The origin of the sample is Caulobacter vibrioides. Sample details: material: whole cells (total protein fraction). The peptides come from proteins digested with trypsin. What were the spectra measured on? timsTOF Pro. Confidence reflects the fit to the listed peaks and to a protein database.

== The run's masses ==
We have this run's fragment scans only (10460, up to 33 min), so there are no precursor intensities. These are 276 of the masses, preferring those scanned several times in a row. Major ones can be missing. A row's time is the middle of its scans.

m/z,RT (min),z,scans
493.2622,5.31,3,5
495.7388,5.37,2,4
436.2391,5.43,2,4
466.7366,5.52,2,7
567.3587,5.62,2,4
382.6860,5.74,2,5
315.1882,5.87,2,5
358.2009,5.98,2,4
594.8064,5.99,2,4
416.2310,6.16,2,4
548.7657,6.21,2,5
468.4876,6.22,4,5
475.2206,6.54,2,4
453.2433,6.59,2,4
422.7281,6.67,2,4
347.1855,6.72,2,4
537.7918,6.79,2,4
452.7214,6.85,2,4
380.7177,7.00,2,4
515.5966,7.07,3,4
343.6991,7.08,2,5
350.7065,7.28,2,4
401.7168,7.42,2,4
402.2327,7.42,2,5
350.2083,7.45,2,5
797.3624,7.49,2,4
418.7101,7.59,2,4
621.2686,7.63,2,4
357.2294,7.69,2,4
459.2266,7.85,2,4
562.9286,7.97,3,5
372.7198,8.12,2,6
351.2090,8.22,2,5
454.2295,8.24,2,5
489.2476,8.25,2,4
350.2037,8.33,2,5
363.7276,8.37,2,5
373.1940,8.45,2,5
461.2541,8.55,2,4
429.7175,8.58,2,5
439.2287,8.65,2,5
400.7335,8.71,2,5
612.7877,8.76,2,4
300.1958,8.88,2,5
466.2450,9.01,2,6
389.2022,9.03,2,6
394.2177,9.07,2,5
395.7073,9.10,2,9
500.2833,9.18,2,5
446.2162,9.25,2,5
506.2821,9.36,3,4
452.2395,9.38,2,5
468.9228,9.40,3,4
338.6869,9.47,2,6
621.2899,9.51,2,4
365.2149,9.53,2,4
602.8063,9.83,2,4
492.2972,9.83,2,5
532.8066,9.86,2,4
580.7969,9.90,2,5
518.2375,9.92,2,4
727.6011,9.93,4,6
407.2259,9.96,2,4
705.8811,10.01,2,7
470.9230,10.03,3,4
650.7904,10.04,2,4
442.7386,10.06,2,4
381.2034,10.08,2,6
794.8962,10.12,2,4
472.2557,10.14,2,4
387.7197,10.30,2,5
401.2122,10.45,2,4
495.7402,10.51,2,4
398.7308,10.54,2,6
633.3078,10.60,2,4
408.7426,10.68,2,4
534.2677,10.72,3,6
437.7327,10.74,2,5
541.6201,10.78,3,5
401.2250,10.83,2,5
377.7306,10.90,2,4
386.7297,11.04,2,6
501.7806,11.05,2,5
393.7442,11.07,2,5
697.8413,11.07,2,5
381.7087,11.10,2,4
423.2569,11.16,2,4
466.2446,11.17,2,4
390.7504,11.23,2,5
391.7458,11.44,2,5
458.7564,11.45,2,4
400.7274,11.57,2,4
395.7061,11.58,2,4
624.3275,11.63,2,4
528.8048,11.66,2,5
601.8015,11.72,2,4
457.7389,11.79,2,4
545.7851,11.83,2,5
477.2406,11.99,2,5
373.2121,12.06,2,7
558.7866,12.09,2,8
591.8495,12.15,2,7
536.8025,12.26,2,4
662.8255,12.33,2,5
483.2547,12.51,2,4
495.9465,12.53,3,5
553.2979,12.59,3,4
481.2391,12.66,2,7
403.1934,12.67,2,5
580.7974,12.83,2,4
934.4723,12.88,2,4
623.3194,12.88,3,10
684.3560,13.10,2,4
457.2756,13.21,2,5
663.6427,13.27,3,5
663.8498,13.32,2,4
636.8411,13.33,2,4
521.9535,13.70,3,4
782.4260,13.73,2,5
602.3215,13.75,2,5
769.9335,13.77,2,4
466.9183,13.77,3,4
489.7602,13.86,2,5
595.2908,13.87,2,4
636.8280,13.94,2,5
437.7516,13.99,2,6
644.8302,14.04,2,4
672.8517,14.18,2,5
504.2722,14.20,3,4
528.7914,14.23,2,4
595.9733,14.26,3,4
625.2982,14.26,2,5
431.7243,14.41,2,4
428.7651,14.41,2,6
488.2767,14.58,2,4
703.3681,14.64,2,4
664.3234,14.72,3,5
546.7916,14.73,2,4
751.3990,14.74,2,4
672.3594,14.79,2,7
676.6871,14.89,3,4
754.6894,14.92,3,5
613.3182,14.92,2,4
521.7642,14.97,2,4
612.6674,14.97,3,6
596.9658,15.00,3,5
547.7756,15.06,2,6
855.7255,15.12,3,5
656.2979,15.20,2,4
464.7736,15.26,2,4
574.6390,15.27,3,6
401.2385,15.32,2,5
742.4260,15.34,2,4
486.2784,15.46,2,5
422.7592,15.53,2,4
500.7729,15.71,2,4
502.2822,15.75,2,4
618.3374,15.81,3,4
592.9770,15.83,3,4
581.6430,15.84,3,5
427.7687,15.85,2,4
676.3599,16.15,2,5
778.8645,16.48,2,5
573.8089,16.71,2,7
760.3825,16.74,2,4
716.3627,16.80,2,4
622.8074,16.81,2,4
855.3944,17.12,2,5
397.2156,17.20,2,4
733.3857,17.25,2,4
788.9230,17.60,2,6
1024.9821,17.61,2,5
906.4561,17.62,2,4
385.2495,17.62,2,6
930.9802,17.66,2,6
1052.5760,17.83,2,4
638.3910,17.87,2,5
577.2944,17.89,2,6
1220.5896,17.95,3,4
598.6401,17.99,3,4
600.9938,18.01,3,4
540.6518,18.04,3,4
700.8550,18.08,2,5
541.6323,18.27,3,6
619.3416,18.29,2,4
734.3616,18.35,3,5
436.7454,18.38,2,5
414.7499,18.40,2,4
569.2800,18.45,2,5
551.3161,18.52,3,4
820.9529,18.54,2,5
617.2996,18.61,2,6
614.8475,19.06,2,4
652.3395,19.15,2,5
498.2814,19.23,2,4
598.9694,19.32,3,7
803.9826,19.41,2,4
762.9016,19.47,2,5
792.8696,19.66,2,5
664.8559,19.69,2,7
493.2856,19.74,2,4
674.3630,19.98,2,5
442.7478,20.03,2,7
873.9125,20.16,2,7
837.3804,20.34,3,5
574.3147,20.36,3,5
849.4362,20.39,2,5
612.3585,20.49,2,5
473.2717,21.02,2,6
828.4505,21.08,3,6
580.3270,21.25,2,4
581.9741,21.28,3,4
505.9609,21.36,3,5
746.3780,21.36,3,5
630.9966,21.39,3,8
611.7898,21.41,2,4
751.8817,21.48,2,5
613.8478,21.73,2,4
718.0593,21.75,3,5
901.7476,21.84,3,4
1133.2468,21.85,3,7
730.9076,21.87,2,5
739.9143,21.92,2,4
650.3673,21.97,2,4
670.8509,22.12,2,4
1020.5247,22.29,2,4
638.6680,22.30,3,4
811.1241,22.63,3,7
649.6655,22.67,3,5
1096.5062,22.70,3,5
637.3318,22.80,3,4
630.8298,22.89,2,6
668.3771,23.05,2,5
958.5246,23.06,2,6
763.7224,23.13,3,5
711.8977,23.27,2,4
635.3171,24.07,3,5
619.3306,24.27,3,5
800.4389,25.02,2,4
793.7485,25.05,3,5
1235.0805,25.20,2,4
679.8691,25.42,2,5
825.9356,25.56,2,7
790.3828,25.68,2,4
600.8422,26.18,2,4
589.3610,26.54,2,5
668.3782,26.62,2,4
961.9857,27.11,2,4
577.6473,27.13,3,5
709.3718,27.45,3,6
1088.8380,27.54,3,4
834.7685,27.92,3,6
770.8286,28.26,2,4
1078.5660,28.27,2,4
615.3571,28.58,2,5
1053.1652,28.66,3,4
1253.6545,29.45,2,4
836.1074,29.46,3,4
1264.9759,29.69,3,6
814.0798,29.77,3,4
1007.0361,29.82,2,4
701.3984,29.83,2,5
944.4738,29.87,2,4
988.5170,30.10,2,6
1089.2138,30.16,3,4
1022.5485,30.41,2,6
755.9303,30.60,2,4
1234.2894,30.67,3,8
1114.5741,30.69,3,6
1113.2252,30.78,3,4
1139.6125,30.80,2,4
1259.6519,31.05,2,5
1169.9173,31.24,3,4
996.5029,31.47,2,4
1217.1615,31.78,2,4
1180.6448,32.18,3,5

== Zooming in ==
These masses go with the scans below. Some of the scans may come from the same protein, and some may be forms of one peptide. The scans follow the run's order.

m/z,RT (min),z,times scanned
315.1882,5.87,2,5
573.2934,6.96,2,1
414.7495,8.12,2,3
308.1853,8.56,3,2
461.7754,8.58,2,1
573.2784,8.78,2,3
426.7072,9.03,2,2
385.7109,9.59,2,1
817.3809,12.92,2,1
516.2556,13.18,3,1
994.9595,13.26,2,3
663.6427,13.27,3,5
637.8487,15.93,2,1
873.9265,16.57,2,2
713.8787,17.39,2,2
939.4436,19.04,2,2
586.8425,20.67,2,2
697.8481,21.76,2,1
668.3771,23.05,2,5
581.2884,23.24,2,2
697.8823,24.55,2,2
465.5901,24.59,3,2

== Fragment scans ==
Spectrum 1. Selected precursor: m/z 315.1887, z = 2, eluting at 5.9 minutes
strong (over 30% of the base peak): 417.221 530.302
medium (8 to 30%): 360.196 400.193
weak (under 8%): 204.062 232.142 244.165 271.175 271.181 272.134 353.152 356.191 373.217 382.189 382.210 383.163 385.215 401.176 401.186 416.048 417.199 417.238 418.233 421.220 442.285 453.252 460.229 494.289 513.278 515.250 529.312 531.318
Proposed peptide: VLGGAGR - very strong, 99%
From: Large ribosomal subunit protein uL14 (rplN, Q9A8U3)
Assignments: 232.142 y2; 360.196 y4; 400.193 y5-NH3; 417.221 y5; 513.278 y6-NH3; 530.302 y6

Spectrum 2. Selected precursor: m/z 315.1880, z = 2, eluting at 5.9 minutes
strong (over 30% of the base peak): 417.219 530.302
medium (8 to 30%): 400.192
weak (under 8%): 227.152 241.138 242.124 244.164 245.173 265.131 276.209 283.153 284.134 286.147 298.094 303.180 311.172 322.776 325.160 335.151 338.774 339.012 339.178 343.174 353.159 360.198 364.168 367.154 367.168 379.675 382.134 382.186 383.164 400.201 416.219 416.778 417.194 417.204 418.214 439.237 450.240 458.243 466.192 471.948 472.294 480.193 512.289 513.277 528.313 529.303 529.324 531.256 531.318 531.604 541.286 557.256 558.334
The same precursor as scan 1 and at about the same time. Shared peaks include that scan's y4, y5 and y6.
Proposed peptide: VLGGAGR - very strong, 98%
From: Large ribosomal subunit protein uL14 (rplN, Q9A8U3)
Assignments: 286.147 y3-NH3; 303.180 y3; 343.174 y4-NH3; 360.198 y4; 400.192 y5-NH3; 417.219 y5; 513.277 y6-NH3; 530.302 y6

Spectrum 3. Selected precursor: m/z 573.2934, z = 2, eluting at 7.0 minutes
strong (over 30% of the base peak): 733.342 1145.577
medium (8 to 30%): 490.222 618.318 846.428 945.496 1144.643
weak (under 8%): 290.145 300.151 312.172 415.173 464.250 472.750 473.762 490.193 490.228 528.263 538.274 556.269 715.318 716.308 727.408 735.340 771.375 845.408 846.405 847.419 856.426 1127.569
Proposed peptide: AEVIDKAEDR - very strong, 99%
From: Carbamoyl phosphate synthase large chain (carB, Q9A4D6)
Assignments: 290.145 y2; 300.151 b3; 464.250 y8-H2O^2; 490.228 y4; 528.263 b5; 618.318 y5; 716.308 y6-NH3; 727.408 b7; 733.342 y6; 846.428 y7; 856.426 b8; 945.496 y8; 1145.577 precursor

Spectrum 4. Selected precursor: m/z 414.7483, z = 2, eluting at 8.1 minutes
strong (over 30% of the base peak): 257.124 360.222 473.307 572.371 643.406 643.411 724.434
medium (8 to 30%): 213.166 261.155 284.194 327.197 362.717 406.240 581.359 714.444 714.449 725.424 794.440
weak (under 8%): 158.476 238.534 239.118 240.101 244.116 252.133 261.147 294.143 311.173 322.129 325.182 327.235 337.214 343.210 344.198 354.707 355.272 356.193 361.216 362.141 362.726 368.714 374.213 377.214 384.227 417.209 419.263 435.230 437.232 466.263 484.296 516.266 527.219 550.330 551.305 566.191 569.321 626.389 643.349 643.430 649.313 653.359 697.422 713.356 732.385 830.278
Proposed peptide: NAAVIVNK - very strong, 99%
From: Large ribosomal subunit protein uL14 (rplN, Q9A8U3)
Assignments: 257.124 b3; 261.155 y2; 284.194 internal AVI; 356.193 b4; 360.222 y3; 406.240 precursor-NH3^2; 473.307 y4; 550.330 b6-H2O; 572.371 y5; 626.389 y6-NH3; 643.411 y6; 697.422 y7-NH3; 714.449 y7

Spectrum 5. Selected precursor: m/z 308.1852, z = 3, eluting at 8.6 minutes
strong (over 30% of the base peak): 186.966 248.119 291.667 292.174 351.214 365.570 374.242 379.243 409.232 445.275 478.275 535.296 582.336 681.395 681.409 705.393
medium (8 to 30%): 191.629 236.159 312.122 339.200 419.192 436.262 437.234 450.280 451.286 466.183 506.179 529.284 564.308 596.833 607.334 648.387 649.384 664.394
Proposed peptide: AGIVHAGIGK - strong, 90%
From: Large ribosomal subunit protein uL1 (rplA, Q9AAG0)
Assignments: 291.667 y6^2; 351.214 b8-H2O^2; 374.242 y4; 445.275 y5; 450.280 a5; 478.275 b5; 582.336 y6; 681.409 y7

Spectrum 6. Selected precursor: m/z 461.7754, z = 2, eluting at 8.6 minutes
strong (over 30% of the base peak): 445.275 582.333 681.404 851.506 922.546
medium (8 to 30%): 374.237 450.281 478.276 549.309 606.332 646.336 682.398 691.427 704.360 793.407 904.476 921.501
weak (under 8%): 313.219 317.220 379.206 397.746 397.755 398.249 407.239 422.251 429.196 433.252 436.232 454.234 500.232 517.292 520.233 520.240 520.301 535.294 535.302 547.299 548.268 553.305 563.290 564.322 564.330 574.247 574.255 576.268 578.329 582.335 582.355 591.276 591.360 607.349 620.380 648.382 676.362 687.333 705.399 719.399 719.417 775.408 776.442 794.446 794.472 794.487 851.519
Same neutral mass as scan 5, at another charge and at about the same time. The peaks in common include that scan's b5, y4, y5, y6 and y7.
Proposed peptide: AGIVHAGIGK - very strong, 99%
From: Large ribosomal subunit protein uL1 (rplA, Q9AAG0)
Assignments: 317.220 y3; 374.237 y4; 379.206 internal HAGI; 397.746 y8^2; 407.239 internal GIVH; 445.275 y5; 450.281 a5; 478.276 b5; 549.309 b6; 582.335 y6; 606.332 b7; 681.404 y7; 691.427 a8; 719.417 b8; 776.442 b9; 794.487 y8; 851.506 y9; 922.546 precursor
Another precursor seems to contribute: KFEDAIAK/2 at m/z 461.25, with 520.240 b4; 591.276 b5; 646.336 y6; 704.360 b6; 793.407 y7

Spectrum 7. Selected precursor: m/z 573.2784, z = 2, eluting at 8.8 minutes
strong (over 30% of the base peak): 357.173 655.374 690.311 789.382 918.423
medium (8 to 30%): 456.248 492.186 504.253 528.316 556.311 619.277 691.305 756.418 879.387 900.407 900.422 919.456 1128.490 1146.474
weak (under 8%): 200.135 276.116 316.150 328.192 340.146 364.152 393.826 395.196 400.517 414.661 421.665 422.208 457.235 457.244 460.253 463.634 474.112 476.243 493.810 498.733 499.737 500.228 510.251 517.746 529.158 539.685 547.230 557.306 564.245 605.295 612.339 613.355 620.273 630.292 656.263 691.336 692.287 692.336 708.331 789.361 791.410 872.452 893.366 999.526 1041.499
Proposed peptide: NLEVADNSGAR - very strong, 99%
From: Large ribosomal subunit protein uL14 (rplN, Q9A8U3)
Assignments: 340.146 b3-NH3; 357.173 b3; 395.196 y8^2; 456.248 b4; 504.253 y5; 510.251 b5-NH3; 619.277 y6; 690.311 y7; 789.382 y8; 900.407 b9; 900.422 y9-H2O; 918.423 y9

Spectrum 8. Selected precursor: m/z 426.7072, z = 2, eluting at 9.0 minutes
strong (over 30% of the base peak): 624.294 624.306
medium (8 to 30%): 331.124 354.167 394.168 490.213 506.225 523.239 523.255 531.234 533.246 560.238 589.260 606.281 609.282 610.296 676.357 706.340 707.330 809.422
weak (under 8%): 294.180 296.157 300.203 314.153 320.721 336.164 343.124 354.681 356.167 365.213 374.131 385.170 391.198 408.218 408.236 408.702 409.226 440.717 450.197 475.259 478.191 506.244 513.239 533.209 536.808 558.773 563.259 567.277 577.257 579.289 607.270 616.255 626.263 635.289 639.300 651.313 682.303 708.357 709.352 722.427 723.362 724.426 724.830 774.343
Proposed peptide: EVTDNFK - strong, 95%
From: Inosine-5'-monophosphate dehydrogenase (guaB, Q9A7V2)
Assignments: 294.180 y2; 331.124 internal TDN; 391.198 y3-NH3; 408.218 y3; 478.191 internal TDNF; 506.225 y4-NH3; 523.255 y4; 606.281 y5-H2O; 607.270 y5-NH3; 624.294 y5; 706.340 y6-NH3; 723.362 y6

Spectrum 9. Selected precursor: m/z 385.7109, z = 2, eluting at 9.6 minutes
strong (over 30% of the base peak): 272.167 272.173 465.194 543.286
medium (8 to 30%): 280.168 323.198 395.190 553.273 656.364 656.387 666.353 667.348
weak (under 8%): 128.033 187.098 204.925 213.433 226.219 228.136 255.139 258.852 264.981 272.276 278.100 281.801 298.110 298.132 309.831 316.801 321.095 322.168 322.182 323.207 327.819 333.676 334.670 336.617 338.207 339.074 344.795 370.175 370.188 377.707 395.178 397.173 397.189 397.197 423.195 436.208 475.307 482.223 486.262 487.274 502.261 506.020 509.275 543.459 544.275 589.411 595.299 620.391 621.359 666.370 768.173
Proposed peptide: NLGVDPR - strong, 90%
From: Large ribosomal subunit protein uL1 (rplA, Q9AAG0)
Assignments: 228.136 b2; 255.139 y2-NH3; 272.173 y2; 370.175 y3-NH3; 482.223 b5-NH3; 486.262 y4; 543.286 y5; 656.364 y6

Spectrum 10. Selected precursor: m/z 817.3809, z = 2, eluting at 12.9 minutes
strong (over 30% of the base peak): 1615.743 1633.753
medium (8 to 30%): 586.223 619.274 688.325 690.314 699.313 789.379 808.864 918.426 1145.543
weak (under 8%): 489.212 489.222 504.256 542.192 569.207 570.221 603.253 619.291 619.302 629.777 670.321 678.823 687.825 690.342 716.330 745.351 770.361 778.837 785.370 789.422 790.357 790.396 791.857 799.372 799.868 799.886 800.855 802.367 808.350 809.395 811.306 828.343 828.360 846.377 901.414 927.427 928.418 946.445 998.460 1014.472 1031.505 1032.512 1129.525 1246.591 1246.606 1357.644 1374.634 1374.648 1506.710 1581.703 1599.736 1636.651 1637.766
Relative to scan 7, this peptide measures about 488.20 Da heavier. Recurring here: that scan's y5, y6, y7, y8 and y9.
Proposed peptide: QMQTNLEVADNSGAR - very strong, 99%
From: Large ribosomal subunit protein uL14 (rplN, Q9A8U3)
Assignments: 489.212 b4; 504.256 y5; 586.223 b5-NH3; 603.253 b5; 619.274 y6; 678.823 y13-H2O^2; 687.825 y13^2; 690.314 y7; 699.313 b6-NH3; 716.330 b6; 789.379 y8; 808.864 precursor-NH3^2; 828.360 b7-NH3; 901.414 y9-NH3; 918.426 y9; 927.427 b8-NH3; 998.460 b9-NH3; 1014.472 y10-NH3; 1031.505 y10; 1032.512 y10 isotope; 1145.543 y11; 1246.606 y12; 1357.644 y13-NH3; 1374.648 y13; 1633.753 precursor

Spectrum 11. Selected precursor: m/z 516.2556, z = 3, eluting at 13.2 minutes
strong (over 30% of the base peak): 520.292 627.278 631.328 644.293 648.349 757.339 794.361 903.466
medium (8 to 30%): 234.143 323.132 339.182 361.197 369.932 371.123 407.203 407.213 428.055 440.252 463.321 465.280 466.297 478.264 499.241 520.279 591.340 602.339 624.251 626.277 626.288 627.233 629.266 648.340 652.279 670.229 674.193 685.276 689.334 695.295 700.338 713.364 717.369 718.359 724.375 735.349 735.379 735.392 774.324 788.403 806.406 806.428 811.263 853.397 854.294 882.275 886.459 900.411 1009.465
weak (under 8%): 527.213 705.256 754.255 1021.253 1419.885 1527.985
Proposed peptide: EGDDKVPASQLMTR - strong, 90%
From: Inosine-5'-monophosphate dehydrogenase (guaB, Q9A7V2)
Assignments: 407.203 y3; 440.252 internal DKVP; 520.292 y4; 527.213 b5-H2O; 626.277 b6-H2O; 631.328 y5-NH3; 644.293 b6; 648.349 y5; 717.369 y6-H2O; 718.359 y6-NH3; 735.379 y6; 788.403 y7-H2O; 794.361 b8-H2O; 806.428 y7; 886.459 y8-NH3; 903.466 y8; 1009.465 b10-H2O

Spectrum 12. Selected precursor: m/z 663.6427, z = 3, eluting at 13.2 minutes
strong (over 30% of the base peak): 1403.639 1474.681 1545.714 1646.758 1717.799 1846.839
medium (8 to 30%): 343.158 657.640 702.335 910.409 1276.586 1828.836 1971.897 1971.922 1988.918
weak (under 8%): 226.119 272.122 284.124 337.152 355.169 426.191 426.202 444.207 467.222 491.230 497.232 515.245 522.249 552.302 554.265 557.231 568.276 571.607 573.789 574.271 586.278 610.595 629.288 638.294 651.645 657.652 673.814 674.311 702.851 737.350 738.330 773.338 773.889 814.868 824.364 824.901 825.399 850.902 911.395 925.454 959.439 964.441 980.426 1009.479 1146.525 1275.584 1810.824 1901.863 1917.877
Proposed peptide: AAEATAAGAEHVGADDLYEK - very strong, 99%
From: Large ribosomal subunit protein uL1 (rplA, Q9AAG0)
Assignments: 272.122 b3; 343.158 b4; 426.202 b5-H2O; 444.207 b5; 497.232 b6-H2O; 515.245 b6; 552.302 y4; 568.276 b7-H2O; 586.278 b7; 629.288 y11-H2O^2; 638.294 y11^2; 657.640 precursor-H2O^3; 673.814 y12^2; 674.311 y12^2 isotope; 814.868 y16-H2O^2; 910.409 y8; 959.439 y19^2; 1009.479 y9; 1146.525 y10; 1275.584 y11; 1276.586 y11 isotope; 1403.639 y13; 1474.681 y14; 1545.714 y15; 1646.758 y16; 1717.799 y17; 1828.836 y18-H2O; 1846.839 y18; 1917.877 y19; 1988.918 precursor

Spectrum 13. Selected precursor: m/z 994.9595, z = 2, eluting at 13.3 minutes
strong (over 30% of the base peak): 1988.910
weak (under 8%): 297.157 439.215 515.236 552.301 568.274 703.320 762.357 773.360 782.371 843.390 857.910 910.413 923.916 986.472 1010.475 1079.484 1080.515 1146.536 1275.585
The same neutral mass as scan 12, at another charge and at about the same time. The peaks in common include that scan's b6, y4, y8, y10 and y11.
Proposed peptide: AAEATAAGAEHVGADDLYEK - strong, 90%
From: Large ribosomal subunit protein uL1 (rplA, Q9AAG0)
Assignments: 439.215 y3; 515.236 b6; 552.301 y4; 568.274 b7-H2O; 773.360 y15^2; 782.371 y6; 843.390 b10; 910.413 y8; 923.916 y18^2; 1146.536 y10; 1275.585 y11; 1988.910 precursor

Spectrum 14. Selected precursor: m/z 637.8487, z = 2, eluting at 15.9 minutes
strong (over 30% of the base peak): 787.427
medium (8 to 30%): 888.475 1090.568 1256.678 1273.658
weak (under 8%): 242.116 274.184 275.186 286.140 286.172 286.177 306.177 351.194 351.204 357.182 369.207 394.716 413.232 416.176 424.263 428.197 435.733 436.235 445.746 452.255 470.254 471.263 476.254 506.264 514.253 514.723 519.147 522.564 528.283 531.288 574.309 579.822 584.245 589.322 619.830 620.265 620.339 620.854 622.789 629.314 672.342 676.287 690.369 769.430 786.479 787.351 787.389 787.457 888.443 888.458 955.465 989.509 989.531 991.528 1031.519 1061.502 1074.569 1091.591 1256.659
Proposed peptide: unidentified

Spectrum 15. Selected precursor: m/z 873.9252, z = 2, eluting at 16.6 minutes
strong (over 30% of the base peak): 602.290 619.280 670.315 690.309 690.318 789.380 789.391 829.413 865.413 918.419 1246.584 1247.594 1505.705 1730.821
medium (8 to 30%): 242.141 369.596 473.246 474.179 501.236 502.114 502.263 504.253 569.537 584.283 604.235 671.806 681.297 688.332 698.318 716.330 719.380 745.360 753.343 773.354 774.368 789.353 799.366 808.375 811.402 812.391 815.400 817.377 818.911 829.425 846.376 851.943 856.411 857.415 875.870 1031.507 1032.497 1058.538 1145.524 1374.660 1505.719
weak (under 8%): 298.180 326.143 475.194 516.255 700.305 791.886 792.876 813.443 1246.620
Relative to scan 10, this peptide measures about 113.09 Da heavier. Shared peaks include scan 10's y5, y6, y7, y8, y9, y10, y12 and y13. Moved by the same mass: scan 10's b4 to 602.290 (b5 here), b5 to 716.330 (b6 here), b6 to 829.425 (b7 here).
Proposed peptide: IQMQTNLEVADNSGAR - very strong, 99%
From: Large ribosomal subunit protein uL14 (rplN, Q9A8U3)
Assignments: 475.194 internal MQTN; 501.236 b4; 504.253 y5; 516.255 y10^2; 584.283 b5-H2O; 602.290 b5; 619.280 y6; 690.318 y7; 698.318 b6-H2O; 716.330 b6; 753.343 y14^2; 789.380 y8; 808.375 y15-H2O^2; 811.402 b7-H2O; 812.391 b7-NH3; 817.377 y15^2; 829.425 b7; 865.413 precursor-NH3^2; 918.419 y9; 1031.507 y10; 1246.584 y12; 1247.594 y12 isotope; 1374.660 y13; 1505.705 y14

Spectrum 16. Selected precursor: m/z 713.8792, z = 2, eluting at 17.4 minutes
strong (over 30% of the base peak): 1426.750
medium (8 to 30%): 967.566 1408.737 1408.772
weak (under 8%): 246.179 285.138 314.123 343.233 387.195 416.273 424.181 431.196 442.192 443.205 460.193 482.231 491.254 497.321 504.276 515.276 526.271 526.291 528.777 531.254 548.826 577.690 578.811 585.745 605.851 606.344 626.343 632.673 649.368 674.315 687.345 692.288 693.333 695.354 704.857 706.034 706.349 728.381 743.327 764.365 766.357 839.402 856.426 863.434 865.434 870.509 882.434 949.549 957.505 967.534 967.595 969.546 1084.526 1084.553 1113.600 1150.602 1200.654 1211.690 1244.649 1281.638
Proposed peptide: ESDKPWIVEPVK - very strong, 99%
From: Carbamoyl phosphate synthase large chain (carB, Q9A4D6)
Assignments: 246.179 y2; 343.233 y3; 442.192 b4-H2O; 605.851 y10^2; 649.368 y11^2; 743.327 b6; 839.402 b7-NH3; 856.426 b7; 870.509 y7; 949.549 y8-H2O; 967.566 y8; 1084.526 b9; 1426.750 precursor

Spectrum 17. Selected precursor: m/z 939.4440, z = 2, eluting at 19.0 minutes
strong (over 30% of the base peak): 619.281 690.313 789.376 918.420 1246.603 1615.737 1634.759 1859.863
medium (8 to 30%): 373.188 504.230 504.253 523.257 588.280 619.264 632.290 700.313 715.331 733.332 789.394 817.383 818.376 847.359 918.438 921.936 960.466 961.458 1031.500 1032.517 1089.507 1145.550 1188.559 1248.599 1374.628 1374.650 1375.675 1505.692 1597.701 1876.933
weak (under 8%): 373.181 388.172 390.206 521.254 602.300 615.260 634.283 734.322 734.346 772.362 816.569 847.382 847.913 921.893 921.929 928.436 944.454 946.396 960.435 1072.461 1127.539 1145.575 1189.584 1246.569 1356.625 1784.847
Against scan 15, the neutral mass is about 131.04 Da heavier. Shared peaks include that scan's y6, y7, y8, y9, y10, y12, y14 and y15^2. Shifted by that mass: scan 15's b5 to 733.332 (b6 here), b6 to 847.382 (b7 here), b7 to 960.466 (b8 here).
Proposed peptide: MIQMQTNLEVADNSGAR - very strong, 99%
From: Large ribosomal subunit protein uL14 (rplN, Q9A8U3)
Assignments: 373.181 y4-NH3; 373.188 b3; 390.206 y4; 504.230 b4; 504.253 y5; 615.260 b5-NH3; 619.281 y6; 632.290 b5; 690.313 y7; 715.331 b6-H2O; 733.332 b6; 772.362 y8-NH3; 789.376 y8; 817.383 y15^2; 847.382 b7; 918.420 y9; 960.466 b8; 1031.500 y10; 1072.461 b9-NH3; 1089.507 b9; 1127.539 y11-H2O; 1145.550 y11; 1188.559 b10; 1246.603 y12; 1356.625 b12-H2O; 1374.650 b12; 1505.692 y14; 1615.737 b15-NH3

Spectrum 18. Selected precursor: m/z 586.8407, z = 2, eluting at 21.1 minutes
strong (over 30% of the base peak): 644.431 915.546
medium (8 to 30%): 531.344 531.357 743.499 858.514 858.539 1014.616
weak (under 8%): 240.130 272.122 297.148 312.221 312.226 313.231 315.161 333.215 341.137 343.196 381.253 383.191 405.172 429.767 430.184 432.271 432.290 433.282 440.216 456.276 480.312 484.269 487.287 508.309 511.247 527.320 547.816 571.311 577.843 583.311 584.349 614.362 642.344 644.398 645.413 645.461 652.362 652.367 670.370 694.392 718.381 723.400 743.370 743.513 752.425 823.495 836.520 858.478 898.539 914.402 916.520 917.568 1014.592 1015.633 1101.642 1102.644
Proposed peptide: ASVGDVIVVSVK - strong, 90%
From: Large ribosomal subunit protein uL14 (rplN, Q9A8U3)
Assignments: 240.130 b3-H2O; 272.122 internal VGD; 312.226 internal VIV; 315.161 b4; 333.215 y3; 429.767 y8^2; 511.247 b6-H2O; 531.344 y5; 577.843 precursor-H2O^2; 642.344 b7; 644.431 y6; 723.400 b8-H2O; 743.499 y7; 858.539 y8; 915.546 y9; 1014.616 y10; 1101.642 y11; 1102.644 y11 isotope

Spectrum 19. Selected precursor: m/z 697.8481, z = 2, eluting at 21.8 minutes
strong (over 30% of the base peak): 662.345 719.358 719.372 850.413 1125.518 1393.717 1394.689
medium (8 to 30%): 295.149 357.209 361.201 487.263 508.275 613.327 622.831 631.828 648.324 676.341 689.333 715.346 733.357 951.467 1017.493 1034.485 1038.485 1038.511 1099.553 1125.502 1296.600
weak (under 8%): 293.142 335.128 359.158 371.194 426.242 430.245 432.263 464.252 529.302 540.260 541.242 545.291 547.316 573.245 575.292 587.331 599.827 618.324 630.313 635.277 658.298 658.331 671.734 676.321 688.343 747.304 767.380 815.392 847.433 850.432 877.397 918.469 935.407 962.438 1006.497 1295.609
Proposed peptide: VGLSSTMGPGFKVD - very strong, 99%
From: Large ribosomal subunit protein uL1 (rplA, Q9AAG0)
Assignments: 357.209 b4; 361.201 y3; 426.242 b5-H2O; 430.245 internal PGFK; 508.275 y4; 545.291 b6; 622.831 b13-NH3^2; 648.324 y13^2; 658.331 b7-H2O; 662.345 y6; 676.341 b7; 689.333 precursor-NH3^2; 715.346 b8-H2O; 719.372 y7; 733.357 b8; 850.413 y8; 951.467 y9; 1006.497 a11; 1034.485 b11; 1038.485 y10; 1125.518 y11; 1295.609 y13; 1394.689 precursor

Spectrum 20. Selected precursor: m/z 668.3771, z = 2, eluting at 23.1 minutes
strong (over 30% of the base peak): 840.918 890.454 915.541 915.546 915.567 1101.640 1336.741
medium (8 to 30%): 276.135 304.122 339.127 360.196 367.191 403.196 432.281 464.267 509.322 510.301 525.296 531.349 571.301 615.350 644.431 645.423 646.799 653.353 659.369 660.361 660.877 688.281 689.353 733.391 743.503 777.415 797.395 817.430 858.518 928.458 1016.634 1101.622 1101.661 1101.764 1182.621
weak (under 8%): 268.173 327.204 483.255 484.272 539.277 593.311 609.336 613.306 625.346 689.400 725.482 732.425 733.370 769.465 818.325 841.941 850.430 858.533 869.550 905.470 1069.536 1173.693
Compared with scan 18, the neutral mass is about 163.07 Da heavier. Recurring here: that scan's y5, y6, y7, y8, y9 and y11.
Proposed peptide: YASVGDVIVVSVK - very strong, 99%
From: Large ribosomal subunit protein uL14 (rplN, Q9A8U3)
Assignments: 403.196 b4-H2O; 432.281 y4; 531.349 y5; 644.431 y6; 659.369 precursor-H2O^2; 725.482 y7-H2O; 743.503 y7; 858.533 y8; 915.546 y9; 1101.661 y11

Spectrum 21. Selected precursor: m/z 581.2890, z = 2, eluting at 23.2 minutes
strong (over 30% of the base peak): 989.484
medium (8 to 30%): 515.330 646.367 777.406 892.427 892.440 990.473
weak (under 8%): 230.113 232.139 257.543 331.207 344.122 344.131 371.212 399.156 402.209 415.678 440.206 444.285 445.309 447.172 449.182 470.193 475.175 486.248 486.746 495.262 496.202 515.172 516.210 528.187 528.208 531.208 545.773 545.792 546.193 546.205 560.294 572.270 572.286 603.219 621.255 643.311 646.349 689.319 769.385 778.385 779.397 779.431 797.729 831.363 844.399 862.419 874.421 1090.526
Proposed peptide: ATPDMMALVGR - very strong, 99%
From: Large ribosomal subunit protein uL1 (rplA, Q9AAG0)
Assignments: 232.139 y2; 331.207 y3; 344.122 internal PDM; 444.285 y4; 486.248 y9-H2O^2; 486.746 y9-H2O^2 isotope; 515.330 y5; 516.210 b5; 545.773 y10^2; 546.205 internal PDMMA; 572.286 precursor-H2O^2; 646.367 y6; 777.406 y7; 831.363 b8; 874.421 y8-H2O; 892.440 y8; 989.484 y9; 1090.526 y10

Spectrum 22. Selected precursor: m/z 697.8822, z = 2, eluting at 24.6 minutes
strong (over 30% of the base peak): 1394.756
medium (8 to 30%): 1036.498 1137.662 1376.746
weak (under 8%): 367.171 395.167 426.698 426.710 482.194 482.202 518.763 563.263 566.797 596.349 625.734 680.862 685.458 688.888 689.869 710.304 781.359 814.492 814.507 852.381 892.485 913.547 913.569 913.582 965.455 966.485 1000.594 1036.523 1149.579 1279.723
Proposed peptide: DAAHSVEAAIALVK - very strong, 99%
From: Large ribosomal subunit protein uL1 (rplA, Q9AAG0)
Assignments: 367.171 a4; 395.167 b4; 426.698 b9^2; 482.202 b5; 518.763 b11^2; 563.263 b6-H2O; 596.349 y12-NH3^2; 685.458 y7; 688.888 precursor-H2O^2; 710.304 b7; 781.359 b8; 814.507 y8; 852.381 b9; 913.569 y9; 965.455 b10; 1000.594 y10; 1036.498 b11; 1137.662 y11; 1149.579 b12; 1279.723 y13; 1394.756 precursor

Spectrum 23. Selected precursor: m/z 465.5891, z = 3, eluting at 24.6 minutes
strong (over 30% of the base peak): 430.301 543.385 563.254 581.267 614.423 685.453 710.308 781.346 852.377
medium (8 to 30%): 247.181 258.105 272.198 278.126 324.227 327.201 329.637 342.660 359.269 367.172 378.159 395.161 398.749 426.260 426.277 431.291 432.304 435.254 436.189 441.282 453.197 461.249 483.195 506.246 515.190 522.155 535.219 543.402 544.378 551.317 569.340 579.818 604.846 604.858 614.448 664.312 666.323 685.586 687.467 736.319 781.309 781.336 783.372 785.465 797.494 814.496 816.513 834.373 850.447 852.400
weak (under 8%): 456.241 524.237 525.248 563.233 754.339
The same neutral mass as scan 22, at another charge and at about the same time. Recurring here: that scan's b4, b7, b8, b9, y7 and y8.
Proposed peptide: DAAHSVEAAIALVK - very strong, 99%
From: Large ribosomal subunit protein uL1 (rplA, Q9AAG0)
Assignments: 258.105 b3; 272.198 y5^2; 327.201 internal AAIA; 359.269 y3; 367.172 a4; 395.161 b4; 398.749 y8-H2O^2; 430.301 y4; 543.385 y5; 563.254 b6-H2O; 569.340 y11^2; 581.267 b6; 604.858 y12^2; 614.423 y6; 685.453 y7; 710.308 b7; 781.346 b8; 814.496 y8; 834.373 b9-H2O; 852.377 b9

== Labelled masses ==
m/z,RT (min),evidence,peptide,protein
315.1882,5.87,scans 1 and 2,VLGGAGR,rplN
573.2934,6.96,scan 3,AEVIDKAEDR,carB
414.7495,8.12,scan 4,NAAVIVNK,rplN
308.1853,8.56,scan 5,AGIVHAGIGK,rplA
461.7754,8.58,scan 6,AGIVHAGIGK,rplA
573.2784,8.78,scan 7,NLEVADNSGAR,rplN
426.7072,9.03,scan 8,EVTDNFK,guaB
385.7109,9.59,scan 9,NLGVDPR,rplA
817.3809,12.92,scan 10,QMQTNLEVADNSGAR,rplN
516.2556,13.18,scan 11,EGDDKVPASQLMTR,guaB
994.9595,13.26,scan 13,AAEATAAGAEHVGADDLYEK,rplA
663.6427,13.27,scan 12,AAEATAAGAEHVGADDLYEK,rplA
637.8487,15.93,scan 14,not assigned,-
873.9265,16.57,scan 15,IQMQTNLEVADNSGAR,rplN
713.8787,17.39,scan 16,ESDKPWIVEPVK,carB
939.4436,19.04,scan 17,MIQMQTNLEVADNSGAR,rplN
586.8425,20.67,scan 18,ASVGDVIVVSVK,rplN
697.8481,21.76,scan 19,VGLSSTMGPGFKVD,rplA
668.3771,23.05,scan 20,YASVGDVIVVSVK,rplN
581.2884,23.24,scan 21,ATPDMMALVGR,rplA
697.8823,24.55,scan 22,DAAHSVEAAIALVK,rplA
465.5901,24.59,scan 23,DAAHSVEAAIALVK,rplA

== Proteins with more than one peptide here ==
- Scans 1, 2, 4, 7, 10, 15, 17, 18 and 20: 8 peptides of Large ribosomal subunit protein uL14 (rplN, Q9A8U3). These scans cover residues 1-17, 24-30, 32-44 and 82-89 of its 122 residues.
- Scans 3 and 16: 2 peptides of Carbamoyl phosphate synthase large chain (carB, Q9A4D6). These scans cover residues 120-129 and 977-988 of its 1099 residues.
- Scans 5, 6, 9, 12, 13, 19, 21, 22 and 23: 6 peptides of Large ribosomal subunit protein uL1 (rplA, Q9AAG0). These scans cover residues 16-29, 45-51, 82-101, 114-124, 166-175 and 210-223 of its 229 residues.
- Scans 8 and 11: 2 peptides of Inosine-5'-monophosphate dehydrogenase (guaB, Q9A7V2). These scans cover residues 141-154 and 404-410 of its 487 residues.